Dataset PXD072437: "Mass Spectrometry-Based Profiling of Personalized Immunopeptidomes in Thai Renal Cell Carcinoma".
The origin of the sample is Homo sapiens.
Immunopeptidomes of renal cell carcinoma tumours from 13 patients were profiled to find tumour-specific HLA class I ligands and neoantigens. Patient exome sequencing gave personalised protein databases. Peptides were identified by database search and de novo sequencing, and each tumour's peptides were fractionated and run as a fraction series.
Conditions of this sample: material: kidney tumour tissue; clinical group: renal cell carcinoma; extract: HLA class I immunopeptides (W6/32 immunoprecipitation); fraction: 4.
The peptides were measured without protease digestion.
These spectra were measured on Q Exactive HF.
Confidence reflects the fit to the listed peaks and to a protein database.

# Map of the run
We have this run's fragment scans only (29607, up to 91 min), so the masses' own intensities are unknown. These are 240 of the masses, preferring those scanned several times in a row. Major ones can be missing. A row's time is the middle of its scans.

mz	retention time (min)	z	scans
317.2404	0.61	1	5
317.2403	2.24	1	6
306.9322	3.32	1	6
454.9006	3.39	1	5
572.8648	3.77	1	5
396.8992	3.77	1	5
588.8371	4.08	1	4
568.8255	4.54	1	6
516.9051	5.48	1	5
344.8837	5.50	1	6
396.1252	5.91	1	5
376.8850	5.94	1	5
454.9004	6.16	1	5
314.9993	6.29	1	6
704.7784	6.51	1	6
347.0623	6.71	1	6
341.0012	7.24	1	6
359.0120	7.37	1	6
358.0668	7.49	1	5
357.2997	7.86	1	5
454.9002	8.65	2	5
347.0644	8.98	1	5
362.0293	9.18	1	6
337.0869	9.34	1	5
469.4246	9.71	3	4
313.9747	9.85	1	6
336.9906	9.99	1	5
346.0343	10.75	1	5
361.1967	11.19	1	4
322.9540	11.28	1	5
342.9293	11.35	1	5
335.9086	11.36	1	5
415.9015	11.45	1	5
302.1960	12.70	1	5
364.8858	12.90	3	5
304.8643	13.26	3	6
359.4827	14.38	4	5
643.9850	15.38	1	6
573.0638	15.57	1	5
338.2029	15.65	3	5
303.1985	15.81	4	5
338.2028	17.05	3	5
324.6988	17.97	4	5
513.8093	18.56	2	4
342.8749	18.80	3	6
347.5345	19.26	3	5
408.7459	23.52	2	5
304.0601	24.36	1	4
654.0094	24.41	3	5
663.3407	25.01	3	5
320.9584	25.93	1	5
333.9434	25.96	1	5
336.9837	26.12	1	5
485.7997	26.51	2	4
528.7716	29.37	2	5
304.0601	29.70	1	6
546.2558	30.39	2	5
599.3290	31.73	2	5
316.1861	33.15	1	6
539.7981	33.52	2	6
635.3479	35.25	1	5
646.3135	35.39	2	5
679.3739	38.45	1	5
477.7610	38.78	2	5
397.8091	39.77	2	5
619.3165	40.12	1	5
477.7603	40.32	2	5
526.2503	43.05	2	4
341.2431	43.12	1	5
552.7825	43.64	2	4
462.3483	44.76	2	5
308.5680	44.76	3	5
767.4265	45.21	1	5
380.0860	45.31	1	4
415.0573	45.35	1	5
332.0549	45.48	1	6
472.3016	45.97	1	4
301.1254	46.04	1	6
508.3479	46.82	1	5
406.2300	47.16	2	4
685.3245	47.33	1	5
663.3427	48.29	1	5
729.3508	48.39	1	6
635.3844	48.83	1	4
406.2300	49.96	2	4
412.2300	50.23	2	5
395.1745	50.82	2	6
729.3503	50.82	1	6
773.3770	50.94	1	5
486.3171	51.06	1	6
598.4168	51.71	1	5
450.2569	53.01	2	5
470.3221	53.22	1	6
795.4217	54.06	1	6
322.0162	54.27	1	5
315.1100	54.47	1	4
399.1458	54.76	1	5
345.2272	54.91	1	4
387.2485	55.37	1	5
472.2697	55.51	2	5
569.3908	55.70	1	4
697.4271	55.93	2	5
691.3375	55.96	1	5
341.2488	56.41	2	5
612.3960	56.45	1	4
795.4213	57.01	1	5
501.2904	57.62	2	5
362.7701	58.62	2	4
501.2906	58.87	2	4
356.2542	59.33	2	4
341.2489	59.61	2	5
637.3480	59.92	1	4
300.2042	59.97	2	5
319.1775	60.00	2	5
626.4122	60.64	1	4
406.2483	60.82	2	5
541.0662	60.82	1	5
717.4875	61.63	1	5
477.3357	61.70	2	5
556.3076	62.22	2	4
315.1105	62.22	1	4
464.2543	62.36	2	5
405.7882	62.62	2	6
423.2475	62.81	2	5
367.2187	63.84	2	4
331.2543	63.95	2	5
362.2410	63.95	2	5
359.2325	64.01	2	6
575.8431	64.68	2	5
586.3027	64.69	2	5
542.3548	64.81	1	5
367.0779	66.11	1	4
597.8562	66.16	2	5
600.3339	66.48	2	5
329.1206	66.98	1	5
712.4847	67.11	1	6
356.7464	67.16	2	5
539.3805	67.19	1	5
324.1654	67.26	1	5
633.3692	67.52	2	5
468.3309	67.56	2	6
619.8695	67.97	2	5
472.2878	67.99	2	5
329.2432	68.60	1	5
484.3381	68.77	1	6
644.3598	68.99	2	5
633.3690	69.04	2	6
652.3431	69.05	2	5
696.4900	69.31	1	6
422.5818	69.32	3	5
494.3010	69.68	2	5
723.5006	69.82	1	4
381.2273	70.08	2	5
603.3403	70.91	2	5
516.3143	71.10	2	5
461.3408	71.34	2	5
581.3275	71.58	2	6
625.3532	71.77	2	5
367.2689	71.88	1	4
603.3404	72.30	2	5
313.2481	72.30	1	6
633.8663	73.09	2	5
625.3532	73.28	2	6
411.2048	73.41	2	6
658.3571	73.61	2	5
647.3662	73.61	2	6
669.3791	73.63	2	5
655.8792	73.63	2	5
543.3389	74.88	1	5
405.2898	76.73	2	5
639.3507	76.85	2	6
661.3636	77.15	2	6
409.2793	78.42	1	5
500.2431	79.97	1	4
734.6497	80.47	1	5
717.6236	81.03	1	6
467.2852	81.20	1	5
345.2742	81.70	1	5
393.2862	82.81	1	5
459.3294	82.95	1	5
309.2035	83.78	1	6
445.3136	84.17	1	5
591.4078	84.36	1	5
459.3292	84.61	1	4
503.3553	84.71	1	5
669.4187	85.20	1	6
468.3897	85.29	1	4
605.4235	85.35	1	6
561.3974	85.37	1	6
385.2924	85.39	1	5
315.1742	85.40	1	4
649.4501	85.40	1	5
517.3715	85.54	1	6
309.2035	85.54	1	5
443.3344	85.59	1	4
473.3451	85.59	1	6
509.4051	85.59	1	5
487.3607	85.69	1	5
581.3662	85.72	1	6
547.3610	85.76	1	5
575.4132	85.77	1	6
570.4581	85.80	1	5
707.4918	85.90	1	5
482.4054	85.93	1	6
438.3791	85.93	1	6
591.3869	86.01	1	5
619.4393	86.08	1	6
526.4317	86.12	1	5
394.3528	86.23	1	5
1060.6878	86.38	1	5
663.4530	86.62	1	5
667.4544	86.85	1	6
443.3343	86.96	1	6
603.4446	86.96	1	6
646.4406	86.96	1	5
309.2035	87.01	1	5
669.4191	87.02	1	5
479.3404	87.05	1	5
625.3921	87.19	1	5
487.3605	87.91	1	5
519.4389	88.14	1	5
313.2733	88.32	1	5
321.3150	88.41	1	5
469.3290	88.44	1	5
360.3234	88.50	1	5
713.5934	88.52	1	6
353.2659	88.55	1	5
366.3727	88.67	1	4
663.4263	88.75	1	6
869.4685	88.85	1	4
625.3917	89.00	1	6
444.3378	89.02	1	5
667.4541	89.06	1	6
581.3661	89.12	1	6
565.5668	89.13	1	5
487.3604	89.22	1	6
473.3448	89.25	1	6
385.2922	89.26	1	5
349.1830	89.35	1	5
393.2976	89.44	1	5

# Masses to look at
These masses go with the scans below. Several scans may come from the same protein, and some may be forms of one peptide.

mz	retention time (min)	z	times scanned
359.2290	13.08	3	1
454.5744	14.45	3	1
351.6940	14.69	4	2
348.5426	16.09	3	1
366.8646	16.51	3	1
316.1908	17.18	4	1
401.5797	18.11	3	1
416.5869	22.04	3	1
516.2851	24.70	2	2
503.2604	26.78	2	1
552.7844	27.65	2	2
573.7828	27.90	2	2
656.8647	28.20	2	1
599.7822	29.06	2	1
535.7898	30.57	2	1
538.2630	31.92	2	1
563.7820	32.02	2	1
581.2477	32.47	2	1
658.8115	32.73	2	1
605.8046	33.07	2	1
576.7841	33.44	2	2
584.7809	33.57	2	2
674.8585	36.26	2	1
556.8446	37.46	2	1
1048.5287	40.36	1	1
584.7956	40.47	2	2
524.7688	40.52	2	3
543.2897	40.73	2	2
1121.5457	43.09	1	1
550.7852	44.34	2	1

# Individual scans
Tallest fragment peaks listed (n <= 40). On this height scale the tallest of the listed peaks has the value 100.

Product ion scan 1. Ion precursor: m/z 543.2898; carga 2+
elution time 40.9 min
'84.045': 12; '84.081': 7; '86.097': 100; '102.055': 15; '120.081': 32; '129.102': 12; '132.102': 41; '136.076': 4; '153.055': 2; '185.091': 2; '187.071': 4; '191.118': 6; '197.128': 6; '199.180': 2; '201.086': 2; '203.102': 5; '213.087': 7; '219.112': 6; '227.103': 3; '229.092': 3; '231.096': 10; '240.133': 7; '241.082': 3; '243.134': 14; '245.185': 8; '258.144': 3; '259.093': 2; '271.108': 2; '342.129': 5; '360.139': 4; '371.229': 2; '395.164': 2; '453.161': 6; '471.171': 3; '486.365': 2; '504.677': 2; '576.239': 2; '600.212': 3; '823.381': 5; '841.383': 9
Interpretation: [Gln->pyro-Glu]-QETEEKILL
Assignment confidence: firm
Other possibilities: n/a
Peak assignments: 84.045 -> a1 | 84.081 -> K-NH3 immonium | 86.097 -> L/I immonium | 102.055 -> E immonium | 132.102 -> y1 | 203.102 -> internal ET-CO | 213.087 -> a2 | 231.096 -> internal ET | 240.133 -> internal EK-H2O | 241.082 -> b2 | 245.185 -> y2 | 258.144 -> internal EK | 259.093 -> internal EE | 342.129 -> b3 | 360.139 -> internal ETE | 371.229 -> internal EKI | 453.161 -> b4-H2O | 471.171 -> b4 | 486.365 -> y4 | 600.212 -> b5 | 823.381 -> b7-H2O | 841.383 -> b7

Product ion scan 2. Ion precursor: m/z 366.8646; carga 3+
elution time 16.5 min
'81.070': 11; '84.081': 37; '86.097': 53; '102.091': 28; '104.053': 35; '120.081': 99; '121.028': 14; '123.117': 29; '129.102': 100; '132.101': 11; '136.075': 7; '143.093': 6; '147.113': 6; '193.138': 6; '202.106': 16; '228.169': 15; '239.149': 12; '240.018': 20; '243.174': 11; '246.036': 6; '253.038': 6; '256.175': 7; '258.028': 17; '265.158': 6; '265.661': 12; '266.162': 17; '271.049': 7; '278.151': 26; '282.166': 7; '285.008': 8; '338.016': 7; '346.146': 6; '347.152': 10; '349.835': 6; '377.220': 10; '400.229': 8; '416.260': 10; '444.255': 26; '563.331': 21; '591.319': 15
Interpretation: VRTSFMVKM
Assignment confidence: firm
Other possibilities: n/a
Peak assignments: 84.081 -> K-NH3 immonium | 104.053 -> M immonium | 120.081 -> b2-NH3 2+ | 239.149 -> b2-NH3 | 256.175 -> b2 | 278.151 -> y2 | 377.220 -> y3 | 416.260 -> a4 | 444.255 -> b4 | 563.331 -> a5 | 591.319 -> b5

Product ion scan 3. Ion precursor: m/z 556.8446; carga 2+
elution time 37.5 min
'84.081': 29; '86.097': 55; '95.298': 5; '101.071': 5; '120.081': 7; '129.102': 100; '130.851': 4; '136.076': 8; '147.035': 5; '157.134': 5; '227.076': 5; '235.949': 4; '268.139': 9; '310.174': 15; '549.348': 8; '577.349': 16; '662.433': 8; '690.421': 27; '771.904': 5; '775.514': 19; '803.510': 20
Interpretation: [Gln->pyro-Glu]-QRVPILLKY
Assignment confidence: firm
Other possibilities: n/a
Peak assignments: 84.081 -> K-NH3 immonium | 86.097 -> L/I immonium | 101.071 -> Q immonium | 136.076 -> Y immonium | 268.139 -> b2 | 310.174 -> y2 | 549.348 -> a5 | 577.349 -> b5 | 662.433 -> a6 | 690.421 -> b6 | 775.514 -> a7 | 803.510 -> b7

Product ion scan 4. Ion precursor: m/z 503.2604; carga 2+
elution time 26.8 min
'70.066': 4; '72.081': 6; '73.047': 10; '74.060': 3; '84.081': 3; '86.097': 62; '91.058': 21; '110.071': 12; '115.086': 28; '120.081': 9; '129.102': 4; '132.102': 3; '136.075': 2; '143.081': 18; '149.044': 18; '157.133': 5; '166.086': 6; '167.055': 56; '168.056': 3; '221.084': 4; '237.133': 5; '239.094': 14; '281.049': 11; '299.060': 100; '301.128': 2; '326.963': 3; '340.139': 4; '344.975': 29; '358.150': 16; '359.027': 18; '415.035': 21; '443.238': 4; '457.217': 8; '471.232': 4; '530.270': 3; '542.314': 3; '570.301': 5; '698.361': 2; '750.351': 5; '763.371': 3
Interpretation: AALGYHVQF
Assignment confidence: good
Other possibilities: n/a
Peak assignments: 72.081 -> V immonium | 86.097 -> L/I immonium | 110.071 -> H immonium | 115.086 -> a2 | 120.081 -> F immonium | 136.075 -> Y immonium | 143.081 -> b2 | 166.086 -> y1 | 358.150 -> internal GYH | 457.217 -> internal GYHV | 471.232 -> internal LGYH | 530.270 -> y4 | 750.351 -> y6

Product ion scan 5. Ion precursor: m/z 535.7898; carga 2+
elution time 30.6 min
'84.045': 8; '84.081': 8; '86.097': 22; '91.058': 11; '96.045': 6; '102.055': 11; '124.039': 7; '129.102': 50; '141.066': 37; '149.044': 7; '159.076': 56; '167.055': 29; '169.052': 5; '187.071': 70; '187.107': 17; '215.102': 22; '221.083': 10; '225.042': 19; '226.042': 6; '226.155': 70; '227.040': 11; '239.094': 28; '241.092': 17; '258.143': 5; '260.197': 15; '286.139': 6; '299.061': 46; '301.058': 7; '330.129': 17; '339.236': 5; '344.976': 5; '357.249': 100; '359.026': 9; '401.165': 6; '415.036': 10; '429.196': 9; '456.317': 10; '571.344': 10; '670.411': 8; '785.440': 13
Interpretation: GEVDVDVPKL
Assignment confidence: firm
Other possibilities: n/a
Peak assignments: 84.045 -> E-H2O immonium | 84.081 -> K-NH3 immonium | 86.097 -> L/I immonium | 102.055 -> E immonium | 159.076 -> a2 | 187.071 -> b2 | 258.143 -> a3 | 260.197 -> y2 | 286.139 -> b3 | 330.129 -> internal DVD | 339.236 -> y3-H2O | 357.249 -> y3 | 401.165 -> b4 | 429.196 -> internal VDVD | 456.317 -> y4 | 571.344 -> y5 | 670.411 -> y6 | 785.440 -> y7

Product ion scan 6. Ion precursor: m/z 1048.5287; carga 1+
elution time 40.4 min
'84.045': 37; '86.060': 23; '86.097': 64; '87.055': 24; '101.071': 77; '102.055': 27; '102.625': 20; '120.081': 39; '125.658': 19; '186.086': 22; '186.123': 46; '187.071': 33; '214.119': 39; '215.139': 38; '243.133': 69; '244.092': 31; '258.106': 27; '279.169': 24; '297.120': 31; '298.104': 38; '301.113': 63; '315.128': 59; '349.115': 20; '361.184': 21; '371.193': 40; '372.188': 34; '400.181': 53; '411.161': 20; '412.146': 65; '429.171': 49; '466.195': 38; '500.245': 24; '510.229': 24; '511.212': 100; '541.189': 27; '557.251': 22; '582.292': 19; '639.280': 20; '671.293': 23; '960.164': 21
Interpretation: LEQGENVFL
Assignment confidence: firm
Other possibilities: n/a
Peak assignments: 84.045 -> E-H2O immonium | 86.097 -> L/I immonium | 87.055 -> N immonium | 101.071 -> Q immonium | 102.055 -> E immonium | 120.081 -> F immonium | 215.139 -> a2 | 243.133 -> b2 | 279.169 -> y2 | 297.120 -> internal EQG-H2O | 301.113 -> internal GEN | 315.128 -> internal EQG | 361.184 -> internal NVF | 371.193 -> b3 | 400.181 -> internal GENV | 429.171 -> internal QGEN | 557.251 -> b5 | 671.293 -> b6

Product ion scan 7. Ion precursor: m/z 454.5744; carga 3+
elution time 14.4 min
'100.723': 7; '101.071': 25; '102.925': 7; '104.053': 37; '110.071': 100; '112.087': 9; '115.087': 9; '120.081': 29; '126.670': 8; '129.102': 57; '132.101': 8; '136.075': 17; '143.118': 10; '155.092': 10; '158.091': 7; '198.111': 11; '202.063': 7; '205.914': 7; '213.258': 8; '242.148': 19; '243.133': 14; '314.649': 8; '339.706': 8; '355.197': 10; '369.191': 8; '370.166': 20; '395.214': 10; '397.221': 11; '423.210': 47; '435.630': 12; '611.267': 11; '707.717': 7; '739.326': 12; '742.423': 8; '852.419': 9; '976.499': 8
Interpretation: REHMGQLLHQL
Assignment confidence: firm
Other possibilities: n/a
Peak assignments: 101.071 -> Q immonium | 104.053 -> M immonium | 110.071 -> H immonium | 112.087 -> R-NH3 immonium | 132.101 -> y1 | 242.148 -> y2-H2O | 243.133 -> y2-NH3 | 370.166 -> b6 2+ | 395.214 -> a3 | 397.221 -> y3 | 423.210 -> b3 | 611.267 -> b5 | 739.326 -> b6 | 852.419 -> b7

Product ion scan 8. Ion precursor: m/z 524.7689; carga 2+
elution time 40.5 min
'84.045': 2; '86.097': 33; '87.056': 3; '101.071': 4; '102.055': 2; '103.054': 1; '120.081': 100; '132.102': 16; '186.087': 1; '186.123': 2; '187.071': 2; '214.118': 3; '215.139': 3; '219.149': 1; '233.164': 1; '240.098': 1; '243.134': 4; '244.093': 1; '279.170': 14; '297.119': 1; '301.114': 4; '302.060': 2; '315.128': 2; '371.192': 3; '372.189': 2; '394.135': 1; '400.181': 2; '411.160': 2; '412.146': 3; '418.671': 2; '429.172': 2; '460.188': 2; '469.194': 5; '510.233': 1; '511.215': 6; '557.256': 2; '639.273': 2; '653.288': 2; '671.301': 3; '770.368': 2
The same neutral mass as scan 6, in a different charge state and at about the same time. The peaks in common include that scan's b2, b3, b5, b6 and y2.
Interpretation: LEQGENVFL
Assignment confidence: firm
Other possibilities: n/a
Peak assignments: 84.045 -> E-H2O immonium | 86.097 -> L/I immonium | 87.056 -> N immonium | 101.071 -> Q immonium | 102.055 -> E immonium | 120.081 -> F immonium | 132.102 -> y1 | 186.087 -> internal QG | 186.123 -> internal NV-CO | 187.071 -> internal GE | 214.118 -> internal NV | 215.139 -> a2 | 243.134 -> b2 | 244.093 -> internal EN | 279.170 -> y2 | 297.119 -> internal EQG-H2O | 301.114 -> internal GEN | 315.128 -> internal EQG | 371.192 -> b3 | 400.181 -> internal GENV | 429.172 -> internal QGEN | 557.256 -> b5 | 653.288 -> b6-H2O | 671.301 -> b6 | 770.368 -> b7

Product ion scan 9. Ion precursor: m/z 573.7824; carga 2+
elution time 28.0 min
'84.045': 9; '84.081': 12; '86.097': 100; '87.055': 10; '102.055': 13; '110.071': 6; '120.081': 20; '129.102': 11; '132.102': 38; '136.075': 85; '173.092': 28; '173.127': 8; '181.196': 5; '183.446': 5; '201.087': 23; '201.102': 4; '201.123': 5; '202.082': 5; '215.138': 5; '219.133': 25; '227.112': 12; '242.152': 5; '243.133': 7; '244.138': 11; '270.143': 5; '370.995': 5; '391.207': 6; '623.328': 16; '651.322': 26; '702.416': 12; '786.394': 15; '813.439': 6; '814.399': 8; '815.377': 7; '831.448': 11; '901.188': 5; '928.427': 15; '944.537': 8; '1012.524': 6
Interpretation: SRFPYYNSL
Assignment confidence: firm
Other possibilities: n/a
Peak assignments: 86.097 -> L/I immonium | 87.055 -> N immonium | 120.081 -> F immonium | 132.102 -> y1 | 136.075 -> Y immonium | 201.123 -> y2-H2O | 202.082 -> internal NS | 219.133 -> y2 | 227.112 -> b2-NH3 | 244.138 -> b2 | 391.207 -> b3 | 623.328 -> a5 | 651.322 -> b5 | 928.427 -> b7

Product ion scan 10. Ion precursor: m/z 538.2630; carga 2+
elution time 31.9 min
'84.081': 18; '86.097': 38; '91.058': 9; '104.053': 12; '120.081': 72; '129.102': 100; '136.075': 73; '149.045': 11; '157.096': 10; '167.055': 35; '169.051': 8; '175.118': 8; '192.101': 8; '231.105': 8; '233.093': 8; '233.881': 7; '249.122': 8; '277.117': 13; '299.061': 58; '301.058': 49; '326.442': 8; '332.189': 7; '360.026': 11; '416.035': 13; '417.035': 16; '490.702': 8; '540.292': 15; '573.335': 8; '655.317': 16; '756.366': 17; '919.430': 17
Interpretation: GVYTDFAFR
Assignment confidence: firm
Other possibilities: n/a
Peak assignments: 120.081 -> F immonium | 129.102 -> a2 | 136.075 -> Y immonium | 157.096 -> b2 | 175.118 -> y1 | 540.292 -> y4 | 655.317 -> y5 | 756.366 -> y6 | 919.430 -> y7

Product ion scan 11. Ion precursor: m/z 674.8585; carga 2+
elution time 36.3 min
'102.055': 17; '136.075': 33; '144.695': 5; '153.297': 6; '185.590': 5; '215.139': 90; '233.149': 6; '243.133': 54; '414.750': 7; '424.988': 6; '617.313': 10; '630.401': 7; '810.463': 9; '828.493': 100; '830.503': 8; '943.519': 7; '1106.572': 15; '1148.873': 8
Interpretation: LEYDPTQRITL
Assignment confidence: firm
Other possibilities: n/a
Peak assignments: 102.055 -> E immonium | 136.075 -> Y immonium | 215.139 -> a2 | 233.149 -> y2 | 243.133 -> b2 | 414.750 -> y7 2+ | 828.493 -> y7 | 943.519 -> y8

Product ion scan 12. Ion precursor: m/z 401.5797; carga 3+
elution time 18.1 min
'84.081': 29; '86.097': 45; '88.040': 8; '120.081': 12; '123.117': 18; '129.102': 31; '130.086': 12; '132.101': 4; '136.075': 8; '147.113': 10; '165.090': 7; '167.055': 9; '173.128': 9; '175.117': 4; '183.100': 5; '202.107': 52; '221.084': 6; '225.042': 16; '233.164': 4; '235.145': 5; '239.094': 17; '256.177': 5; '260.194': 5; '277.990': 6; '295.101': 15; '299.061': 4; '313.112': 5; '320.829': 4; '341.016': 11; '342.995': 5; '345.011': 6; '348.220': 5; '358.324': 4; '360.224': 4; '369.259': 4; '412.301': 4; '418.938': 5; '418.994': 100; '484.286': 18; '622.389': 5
Interpretation: RVLDPSKFLK
Assignment confidence: firm
Other possibilities: n/a
Peak assignments: 84.081 -> K-NH3 immonium | 86.097 -> L/I immonium | 88.040 -> D immonium | 120.081 -> b2-NH3 2+ | 129.102 -> y1-H2O | 130.086 -> y1-NH3 | 147.113 -> y1 | 256.177 -> b2 | 260.194 -> y2 | 360.224 -> y6 2+ | 369.259 -> b3 | 484.286 -> b4 | 622.389 -> y5

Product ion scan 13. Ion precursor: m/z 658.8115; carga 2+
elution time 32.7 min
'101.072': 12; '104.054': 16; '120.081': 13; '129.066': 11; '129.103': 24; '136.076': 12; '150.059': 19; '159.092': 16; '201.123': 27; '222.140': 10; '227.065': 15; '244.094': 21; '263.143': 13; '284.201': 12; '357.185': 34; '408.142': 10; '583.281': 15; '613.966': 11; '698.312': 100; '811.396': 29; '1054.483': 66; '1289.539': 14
Interpretation: REAPEDIQDLM
Assignment confidence: firm
Other possibilities: n/a
Peak assignments: 101.072 -> Q immonium | 104.054 -> M immonium | 150.059 -> y1 | 244.094 -> internal QD | 263.143 -> y2 | 357.185 -> b3 | 583.281 -> b5 | 698.312 -> b6 | 811.396 -> b7 | 1054.483 -> b9

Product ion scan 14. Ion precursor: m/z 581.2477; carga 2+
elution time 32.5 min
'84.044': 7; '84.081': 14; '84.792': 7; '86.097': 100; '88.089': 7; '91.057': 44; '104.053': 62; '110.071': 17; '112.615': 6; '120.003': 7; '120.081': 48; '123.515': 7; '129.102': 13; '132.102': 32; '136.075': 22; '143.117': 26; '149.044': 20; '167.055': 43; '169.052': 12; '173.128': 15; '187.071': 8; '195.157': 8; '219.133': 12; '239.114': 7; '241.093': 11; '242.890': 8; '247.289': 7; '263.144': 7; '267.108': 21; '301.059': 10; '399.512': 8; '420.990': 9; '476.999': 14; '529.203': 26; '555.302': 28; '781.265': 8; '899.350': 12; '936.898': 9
Interpretation: HEFDPSADML
Assignment confidence: good
Other possibilities: n/a
Peak assignments: 84.044 -> E-H2O immonium | 86.097 -> L/I immonium | 104.053 -> M immonium | 110.071 -> H immonium | 120.081 -> F immonium | 132.102 -> y1 | 187.071 -> internal AD | 239.114 -> a2 | 263.144 -> y2 | 267.108 -> b2 | 529.203 -> b4 | 899.350 -> b8

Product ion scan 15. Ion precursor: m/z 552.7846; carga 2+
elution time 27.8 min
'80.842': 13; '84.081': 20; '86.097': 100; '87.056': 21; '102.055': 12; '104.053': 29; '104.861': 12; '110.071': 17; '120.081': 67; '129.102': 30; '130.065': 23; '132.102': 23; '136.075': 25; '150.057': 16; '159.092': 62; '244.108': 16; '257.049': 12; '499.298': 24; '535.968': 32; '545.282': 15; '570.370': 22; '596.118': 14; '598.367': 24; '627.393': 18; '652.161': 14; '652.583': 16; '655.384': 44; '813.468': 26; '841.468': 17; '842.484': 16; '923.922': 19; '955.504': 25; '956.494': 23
Interpretation: RTLQVGWNM
Assignment confidence: firm
Other possibilities: n/a
Peak assignments: 86.097 -> L/I immonium | 87.056 -> N immonium | 104.053 -> M immonium | 150.057 -> y1 | 159.092 -> W immonium | 244.108 -> internal GW | 499.298 -> b4 | 570.370 -> a5 | 598.367 -> b5 | 627.393 -> a6 | 655.384 -> b6 | 813.468 -> a7 | 841.468 -> b7 | 955.504 -> b8

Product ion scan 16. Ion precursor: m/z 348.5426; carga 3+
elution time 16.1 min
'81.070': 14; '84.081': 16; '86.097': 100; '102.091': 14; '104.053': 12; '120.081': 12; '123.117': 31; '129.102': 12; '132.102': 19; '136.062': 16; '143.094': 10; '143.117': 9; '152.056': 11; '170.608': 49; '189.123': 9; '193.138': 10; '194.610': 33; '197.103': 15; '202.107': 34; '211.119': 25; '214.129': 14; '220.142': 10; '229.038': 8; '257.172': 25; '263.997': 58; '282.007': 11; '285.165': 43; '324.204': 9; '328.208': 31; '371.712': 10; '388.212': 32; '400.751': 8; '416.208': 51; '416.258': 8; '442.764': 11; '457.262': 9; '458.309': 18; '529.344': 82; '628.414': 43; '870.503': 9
Interpretation: GRAMVARLGL
Assignment confidence: firm
Other possibilities: n/a
Peak assignments: 86.097 -> L/I immonium | 104.053 -> M immonium | 132.102 -> y1 | 189.123 -> y2 | 197.103 -> b2-NH3 | 214.129 -> b2 | 257.172 -> a3 | 285.165 -> b3 | 371.712 -> b7 2+ | 388.212 -> a4 | 416.208 -> b4 | 458.309 -> y4 | 529.344 -> y5 | 628.414 -> y6

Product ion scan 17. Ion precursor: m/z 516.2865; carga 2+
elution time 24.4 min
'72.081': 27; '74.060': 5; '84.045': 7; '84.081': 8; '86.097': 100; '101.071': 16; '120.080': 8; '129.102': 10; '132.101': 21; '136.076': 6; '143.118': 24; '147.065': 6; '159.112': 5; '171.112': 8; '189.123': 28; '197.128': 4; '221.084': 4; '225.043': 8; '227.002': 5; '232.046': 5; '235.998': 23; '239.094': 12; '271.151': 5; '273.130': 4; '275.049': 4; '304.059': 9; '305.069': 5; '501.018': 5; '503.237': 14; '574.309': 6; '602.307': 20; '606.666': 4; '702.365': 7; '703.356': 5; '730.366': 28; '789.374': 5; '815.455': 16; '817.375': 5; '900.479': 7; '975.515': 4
Interpretation: NRTMVQLGI
Assignment confidence: firm
Other possibilities: n/a
Peak assignments: 72.081 -> V immonium | 74.060 -> T immonium | 84.045 -> Q-NH3 immonium | 86.097 -> L/I immonium | 101.071 -> Q immonium | 132.101 -> y1 | 171.112 -> y2-H2O | 189.123 -> y2 | 271.151 -> b2 | 503.237 -> b4 | 574.309 -> a5 | 602.307 -> b5 | 702.365 -> a6 | 730.366 -> b6 | 900.479 -> b8

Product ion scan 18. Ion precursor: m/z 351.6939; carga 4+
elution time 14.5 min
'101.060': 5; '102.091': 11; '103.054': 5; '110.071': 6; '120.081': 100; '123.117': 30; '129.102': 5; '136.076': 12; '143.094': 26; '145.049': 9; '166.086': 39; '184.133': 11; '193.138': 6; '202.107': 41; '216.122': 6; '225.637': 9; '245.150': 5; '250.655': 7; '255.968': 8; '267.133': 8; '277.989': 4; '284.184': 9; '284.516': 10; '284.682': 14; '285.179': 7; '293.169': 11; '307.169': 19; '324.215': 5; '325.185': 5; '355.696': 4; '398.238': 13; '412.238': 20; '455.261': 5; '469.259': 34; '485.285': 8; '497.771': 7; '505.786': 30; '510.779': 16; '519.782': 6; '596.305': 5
Interpretation: RRHYPLNTVTF
Assignment confidence: firm
Other possibilities: n/a
Peak assignments: 110.071 -> H immonium | 120.081 -> F immonium | 136.076 -> Y immonium | 166.086 -> y1 | 225.637 -> b3 2+ | 267.133 -> y2 | 307.169 -> b4 2+ | 325.185 -> internal PLN | 355.696 -> b5 2+ | 412.238 -> b6 2+ | 469.259 -> b7 2+ | 510.779 -> b8-H2O 2+ | 519.782 -> b8 2+ | 596.305 -> b4-NH3

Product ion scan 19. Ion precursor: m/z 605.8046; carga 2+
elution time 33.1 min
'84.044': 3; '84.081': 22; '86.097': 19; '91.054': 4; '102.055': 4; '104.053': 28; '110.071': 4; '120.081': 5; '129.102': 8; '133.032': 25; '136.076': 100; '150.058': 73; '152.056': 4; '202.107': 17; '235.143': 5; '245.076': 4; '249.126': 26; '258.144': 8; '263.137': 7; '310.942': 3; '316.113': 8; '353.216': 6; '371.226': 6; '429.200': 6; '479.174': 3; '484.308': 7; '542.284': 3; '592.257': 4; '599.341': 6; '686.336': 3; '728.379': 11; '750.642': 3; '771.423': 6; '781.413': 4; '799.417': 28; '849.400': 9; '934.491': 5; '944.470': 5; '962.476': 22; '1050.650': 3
Interpretation: KEILDEAYVM
Assignment confidence: firm
Other possibilities: n/a
Peak assignments: 84.044 -> E-H2O immonium | 84.081 -> K-NH3 immonium | 86.097 -> L/I immonium | 102.055 -> E immonium | 104.053 -> M immonium | 136.076 -> Y immonium | 150.058 -> y1 | 235.143 -> internal YV-CO | 245.076 -> internal DE | 249.126 -> y2 | 258.144 -> b2 | 263.137 -> internal YV | 316.113 -> internal DEA | 353.216 -> b3-H2O | 371.226 -> b3 | 479.174 -> internal DEAY | 484.308 -> b4 | 599.341 -> b5 | 728.379 -> b6 | 771.423 -> a7 | 781.413 -> b7-H2O | 799.417 -> b7 | 944.470 -> b8-H2O | 962.476 -> b8

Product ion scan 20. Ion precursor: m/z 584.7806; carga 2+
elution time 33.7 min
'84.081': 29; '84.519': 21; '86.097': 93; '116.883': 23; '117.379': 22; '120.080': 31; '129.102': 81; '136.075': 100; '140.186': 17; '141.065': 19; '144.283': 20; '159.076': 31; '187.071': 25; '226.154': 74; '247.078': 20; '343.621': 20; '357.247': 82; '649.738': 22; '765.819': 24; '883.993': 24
Interpretation: unidentified

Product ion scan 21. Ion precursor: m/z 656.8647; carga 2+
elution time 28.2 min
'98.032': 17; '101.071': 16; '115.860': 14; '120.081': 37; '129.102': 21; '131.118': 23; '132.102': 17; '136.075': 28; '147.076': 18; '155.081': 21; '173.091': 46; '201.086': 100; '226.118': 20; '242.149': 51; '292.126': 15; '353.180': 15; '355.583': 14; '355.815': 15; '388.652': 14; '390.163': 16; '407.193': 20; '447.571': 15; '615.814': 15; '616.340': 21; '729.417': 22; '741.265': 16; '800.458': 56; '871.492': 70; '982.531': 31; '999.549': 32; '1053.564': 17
Interpretation: AELQAALERQAL
Assignment confidence: firm
Other possibilities: n/a
Peak assignments: 101.071 -> Q immonium | 132.102 -> y1 | 173.091 -> a2 | 201.086 -> b2 | 242.149 -> internal LQ | 616.340 -> y5 | 729.417 -> y6 | 800.458 -> y7 | 871.492 -> y8 | 982.531 -> b9 | 999.549 -> y9

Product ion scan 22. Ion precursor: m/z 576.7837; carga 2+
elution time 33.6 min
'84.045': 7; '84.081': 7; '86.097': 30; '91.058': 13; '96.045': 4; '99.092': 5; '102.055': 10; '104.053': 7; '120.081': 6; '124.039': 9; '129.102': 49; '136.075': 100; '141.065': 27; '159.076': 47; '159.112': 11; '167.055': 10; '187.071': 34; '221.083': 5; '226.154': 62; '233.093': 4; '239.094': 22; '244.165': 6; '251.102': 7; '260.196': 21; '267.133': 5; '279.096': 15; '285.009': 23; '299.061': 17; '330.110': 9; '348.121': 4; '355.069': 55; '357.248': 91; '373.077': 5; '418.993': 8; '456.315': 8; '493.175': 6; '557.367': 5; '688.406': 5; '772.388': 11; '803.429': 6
Interpretation: GEYDMTVPKL
Assignment confidence: firm
Other possibilities: n/a
Peak assignments: 84.045 -> E-H2O immonium | 84.081 -> K-NH3 immonium | 86.097 -> L/I immonium | 102.055 -> E immonium | 104.053 -> M immonium | 136.075 -> Y immonium | 159.076 -> a2 | 187.071 -> b2 | 226.154 -> internal PK | 233.093 -> internal MT | 251.102 -> internal YD-CO | 260.196 -> y2 | 279.096 -> internal YD | 330.110 -> internal DMT-H2O | 348.121 -> internal DMT | 357.248 -> y3 | 456.315 -> y4 | 557.367 -> y5 | 688.406 -> y6 | 803.429 -> y7

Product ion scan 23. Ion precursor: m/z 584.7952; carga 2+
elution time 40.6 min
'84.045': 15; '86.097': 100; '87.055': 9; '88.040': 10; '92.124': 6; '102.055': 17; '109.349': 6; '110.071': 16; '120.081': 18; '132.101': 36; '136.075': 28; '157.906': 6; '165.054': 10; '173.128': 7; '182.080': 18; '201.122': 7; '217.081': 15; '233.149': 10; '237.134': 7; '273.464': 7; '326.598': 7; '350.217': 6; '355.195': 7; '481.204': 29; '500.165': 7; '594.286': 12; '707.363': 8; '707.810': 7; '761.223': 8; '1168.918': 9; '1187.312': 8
Interpretation: DEVHLLNDTL
Assignment confidence: firm
Other possibilities: n/a
Peak assignments: 84.045 -> E-H2O immonium | 86.097 -> L/I immonium | 87.055 -> N immonium | 88.040 -> a1 | 102.055 -> E immonium | 110.071 -> H immonium | 132.101 -> y1 | 217.081 -> a2 | 233.149 -> y2 | 237.134 -> internal VH | 350.217 -> internal VHL | 481.204 -> b4 | 594.286 -> b5 | 707.363 -> b6

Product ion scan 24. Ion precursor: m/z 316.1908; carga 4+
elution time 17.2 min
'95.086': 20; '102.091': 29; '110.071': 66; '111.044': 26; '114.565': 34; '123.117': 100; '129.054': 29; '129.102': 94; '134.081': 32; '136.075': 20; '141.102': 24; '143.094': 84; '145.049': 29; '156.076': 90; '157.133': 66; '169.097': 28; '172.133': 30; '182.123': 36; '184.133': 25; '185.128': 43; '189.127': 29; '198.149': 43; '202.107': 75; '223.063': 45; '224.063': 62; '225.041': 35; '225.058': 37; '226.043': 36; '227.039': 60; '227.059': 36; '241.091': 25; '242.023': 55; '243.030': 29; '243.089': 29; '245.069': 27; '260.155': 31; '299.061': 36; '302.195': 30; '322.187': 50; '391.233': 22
Interpretation: KYVPAIAHLIH
Assignment confidence: good
Other possibilities: n/a
Peak assignments: 110.071 -> H immonium | 136.075 -> Y immonium | 156.076 -> y1 | 260.155 -> y4 2+ | 391.233 -> b3

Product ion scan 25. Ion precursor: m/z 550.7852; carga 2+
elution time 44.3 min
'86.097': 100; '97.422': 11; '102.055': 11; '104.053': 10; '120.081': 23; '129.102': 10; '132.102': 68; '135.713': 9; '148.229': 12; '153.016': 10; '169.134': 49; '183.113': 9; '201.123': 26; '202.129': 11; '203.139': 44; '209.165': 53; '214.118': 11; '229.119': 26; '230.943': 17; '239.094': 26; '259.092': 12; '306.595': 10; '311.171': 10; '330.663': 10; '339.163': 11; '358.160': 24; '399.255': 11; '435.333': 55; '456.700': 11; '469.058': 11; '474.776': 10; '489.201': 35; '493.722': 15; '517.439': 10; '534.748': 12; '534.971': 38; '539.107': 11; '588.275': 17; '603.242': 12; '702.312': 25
Interpretation: VEEMVNPVAL
Assignment confidence: firm
Other possibilities: n/a
Peak assignments: 86.097 -> L/I immonium | 102.055 -> E immonium | 104.053 -> M immonium | 132.102 -> y1 | 201.123 -> a2 | 203.139 -> y2 | 214.118 -> internal VN | 229.119 -> b2 | 259.092 -> internal EE | 311.171 -> internal VNP | 358.160 -> b3 | 489.201 -> b4 | 588.275 -> b5 | 702.312 -> b6

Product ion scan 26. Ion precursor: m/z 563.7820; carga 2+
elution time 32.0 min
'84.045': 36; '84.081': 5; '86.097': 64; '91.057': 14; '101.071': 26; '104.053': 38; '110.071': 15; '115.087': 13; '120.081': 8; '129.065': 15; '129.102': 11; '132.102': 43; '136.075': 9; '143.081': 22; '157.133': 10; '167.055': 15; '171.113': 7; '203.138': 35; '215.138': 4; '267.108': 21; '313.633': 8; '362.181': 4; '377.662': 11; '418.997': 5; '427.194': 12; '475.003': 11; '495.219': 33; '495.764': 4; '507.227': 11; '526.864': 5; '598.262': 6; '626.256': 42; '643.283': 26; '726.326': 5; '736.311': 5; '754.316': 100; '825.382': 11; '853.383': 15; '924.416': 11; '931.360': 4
Interpretation: HELDMQVAAL
Assignment confidence: firm
Other possibilities: n/a
Peak assignments: 84.045 -> E-H2O immonium | 86.097 -> L/I immonium | 101.071 -> Q immonium | 104.053 -> M immonium | 110.071 -> H immonium | 115.087 -> internal AA-CO | 132.102 -> y1 | 143.081 -> internal AA | 171.113 -> internal VA | 203.138 -> y2 | 267.108 -> b2 | 313.633 -> b5 2+ | 362.181 -> b3-H2O | 377.662 -> b6 2+ | 427.194 -> b7 2+ | 495.219 -> b4 | 598.262 -> a5 | 626.256 -> b5 | 726.326 -> a6 | 736.311 -> b6-H2O | 754.316 -> b6 | 853.383 -> b7 | 924.416 -> b8

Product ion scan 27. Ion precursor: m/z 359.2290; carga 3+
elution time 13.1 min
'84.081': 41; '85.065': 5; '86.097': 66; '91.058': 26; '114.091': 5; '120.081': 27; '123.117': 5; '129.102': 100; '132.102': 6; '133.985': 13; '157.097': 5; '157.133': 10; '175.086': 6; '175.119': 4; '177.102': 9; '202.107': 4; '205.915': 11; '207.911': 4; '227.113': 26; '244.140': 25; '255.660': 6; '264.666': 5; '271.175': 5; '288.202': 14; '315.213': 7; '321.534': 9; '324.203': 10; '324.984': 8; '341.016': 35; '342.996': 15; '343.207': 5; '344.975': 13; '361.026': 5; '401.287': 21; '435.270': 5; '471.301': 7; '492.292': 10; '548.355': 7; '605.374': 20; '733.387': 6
Interpretation: SRVKGFLRL
Assignment confidence: firm
Other possibilities: n/a
Peak assignments: 84.081 -> K-NH3 immonium | 86.097 -> L/I immonium | 114.091 -> y1-H2O | 120.081 -> F immonium | 132.102 -> y1 | 227.113 -> b2-NH3 | 244.140 -> b2 | 255.660 -> b5-H2O 2+ | 264.666 -> b5 2+ | 271.175 -> y2-NH3 | 288.202 -> y2 | 315.213 -> a3 | 343.207 -> b3 | 401.287 -> y3 | 471.301 -> b4 | 548.355 -> y4 | 605.374 -> y5

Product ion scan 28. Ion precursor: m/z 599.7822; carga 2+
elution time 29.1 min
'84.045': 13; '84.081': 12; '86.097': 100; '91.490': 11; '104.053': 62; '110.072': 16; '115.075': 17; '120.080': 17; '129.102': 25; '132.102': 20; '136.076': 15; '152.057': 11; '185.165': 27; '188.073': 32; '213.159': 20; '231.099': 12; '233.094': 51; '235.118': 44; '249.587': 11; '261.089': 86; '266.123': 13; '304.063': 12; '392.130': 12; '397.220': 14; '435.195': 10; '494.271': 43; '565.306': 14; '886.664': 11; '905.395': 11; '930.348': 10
Interpretation: MEMLEAPHQL
Assignment confidence: firm
Other possibilities: n/a
Peak assignments: 84.045 -> E-H2O immonium | 86.097 -> L/I immonium | 104.053 -> M immonium | 110.072 -> H immonium | 132.102 -> y1 | 233.094 -> a2 | 235.118 -> internal PH | 261.089 -> b2 | 266.123 -> internal HQ | 392.130 -> b3 | 397.220 -> y3 | 435.195 -> internal EAPH | 494.271 -> y4 | 565.306 -> y5

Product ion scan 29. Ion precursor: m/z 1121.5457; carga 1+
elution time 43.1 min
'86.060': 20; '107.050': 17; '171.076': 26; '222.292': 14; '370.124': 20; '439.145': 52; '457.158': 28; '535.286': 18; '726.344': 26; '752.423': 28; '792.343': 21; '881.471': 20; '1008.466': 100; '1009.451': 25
Interpretation: [Gln->pyro-Glu]-QEESLRTYL
Assignment confidence: firm
Other possibilities: n/a
Peak assignments: 370.124 -> b3 | 439.145 -> b4-H2O | 457.158 -> b4 | 535.286 -> y4-NH3 | 726.344 -> b6 | 752.423 -> y6 | 881.471 -> y7

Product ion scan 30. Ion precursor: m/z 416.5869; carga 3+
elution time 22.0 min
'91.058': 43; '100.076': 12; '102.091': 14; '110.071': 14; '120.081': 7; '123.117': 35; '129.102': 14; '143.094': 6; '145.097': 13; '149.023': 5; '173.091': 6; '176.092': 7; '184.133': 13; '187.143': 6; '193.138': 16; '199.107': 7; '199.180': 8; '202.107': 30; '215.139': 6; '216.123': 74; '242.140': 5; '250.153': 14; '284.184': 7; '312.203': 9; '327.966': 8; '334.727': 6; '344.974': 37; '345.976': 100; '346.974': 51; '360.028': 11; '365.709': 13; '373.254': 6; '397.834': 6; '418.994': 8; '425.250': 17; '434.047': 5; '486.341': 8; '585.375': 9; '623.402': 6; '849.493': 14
Interpretation: ATLLPEHIVVR
Assignment confidence: good
Other possibilities: n/a
Peak assignments: 110.071 -> H immonium | 145.097 -> a2 | 173.091 -> b2 | 312.203 -> y5 2+ | 373.254 -> y3 | 425.250 -> y7 2+ | 486.341 -> y4 | 623.402 -> y5 | 849.493 -> y7

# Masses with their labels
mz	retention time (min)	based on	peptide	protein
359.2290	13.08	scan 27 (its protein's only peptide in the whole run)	SRVKGFLRL	NEDD4L (rests on one peptide)
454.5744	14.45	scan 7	REHMGQLLHQL	EIF4G1
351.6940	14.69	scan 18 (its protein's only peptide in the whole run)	RRHYPLNTVTF	TNS1 (rests on one peptide)
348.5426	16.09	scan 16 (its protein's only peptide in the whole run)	GRAMVARLGL	CD24 (rests on one peptide)
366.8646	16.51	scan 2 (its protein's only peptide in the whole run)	VRTSFMVKM	ARHGAP31 (rests on one peptide)
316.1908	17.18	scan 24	KYVPAIAHLIH	CPVL
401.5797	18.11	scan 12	RVLDPSKFLK	EIF4G3
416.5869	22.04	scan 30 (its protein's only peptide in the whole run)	ATLLPEHIVVR	PARVG (rests on one peptide)
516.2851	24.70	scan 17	NRTMVQLGI	EIF3CL (or a close relative)
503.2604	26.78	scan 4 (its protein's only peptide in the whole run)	AALGYHVQF	VWA1 (rests on one peptide)
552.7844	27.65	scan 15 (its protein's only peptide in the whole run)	RTLQVGWNM	CLEC18A (or a close relative) (rests on one peptide)
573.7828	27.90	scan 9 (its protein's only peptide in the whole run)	SRFPYYNSL	DENND3 (rests on one peptide)
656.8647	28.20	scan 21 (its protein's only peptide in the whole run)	AELQAALERQAL	G0S2 (rests on one peptide)
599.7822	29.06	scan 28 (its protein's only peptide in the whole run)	MEMLEAPHQL	RXRB (rests on one peptide)
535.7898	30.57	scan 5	GEVDVDVPKL	AHNAK
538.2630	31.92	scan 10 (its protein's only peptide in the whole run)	GVYTDFAFR	NOL9 (rests on one peptide)
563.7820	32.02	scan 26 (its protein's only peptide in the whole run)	HELDMQVAAL	HOOK3 (rests on one peptide)
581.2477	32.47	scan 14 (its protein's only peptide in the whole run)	HEFDPSADML	MIER1 (rests on one peptide)
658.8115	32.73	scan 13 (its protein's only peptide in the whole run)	REAPEDIQDLM	GIMAP4 (rests on one peptide)
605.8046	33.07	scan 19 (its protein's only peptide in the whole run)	KEILDEAYVM	EGFR (or a close relative) (rests on one peptide)
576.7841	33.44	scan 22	GEYDMTVPKL	AHNAK
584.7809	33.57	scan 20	unknown	-
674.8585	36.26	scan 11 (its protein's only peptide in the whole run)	LEYDPTQRITL	CLK4 (rests on one peptide)
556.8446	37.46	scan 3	[Gln->pyro-Glu]-QRVPILLKY	EIF4G3
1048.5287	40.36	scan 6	LEQGENVFL	C1QB
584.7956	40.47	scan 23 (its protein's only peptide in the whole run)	DEVHLLNDTL	AKAP9 (rests on one peptide)
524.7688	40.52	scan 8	LEQGENVFL	C1QB
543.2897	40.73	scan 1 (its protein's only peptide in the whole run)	[Gln->pyro-Glu]-QETEEKILL	SMARCA2 (rests on one peptide)
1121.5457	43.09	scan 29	[Gln->pyro-Glu]-QEESLRTYL	EIF3CL (or a close relative)
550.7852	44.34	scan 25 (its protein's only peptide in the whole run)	VEEMVNPVAL	PLCG1 (rests on one peptide)

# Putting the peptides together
- Scans 3 and 12: 2 peptides of Eukaryotic translation initiation factor 4 gamma 3 (EIF4G3, O43432). These scans cover residues 1045-1054 and 1491-1499 of its 1585 residues.
- Scans 5 and 22: 2 peptides of Neuroblast differentiation-associated protein AHNAK (AHNAK, Q09666). These scans cover residues 962-971 and 2402-2411 of its 5890 residues.
- Scans 17 and 29: 2 peptides of Eukaryotic translation initiation factor 3 subunit C-like protein (EIF3CL, B5ME19). These scans cover residues 611-619 and 785-793 of its 914 residues. Each could also come from a close relative.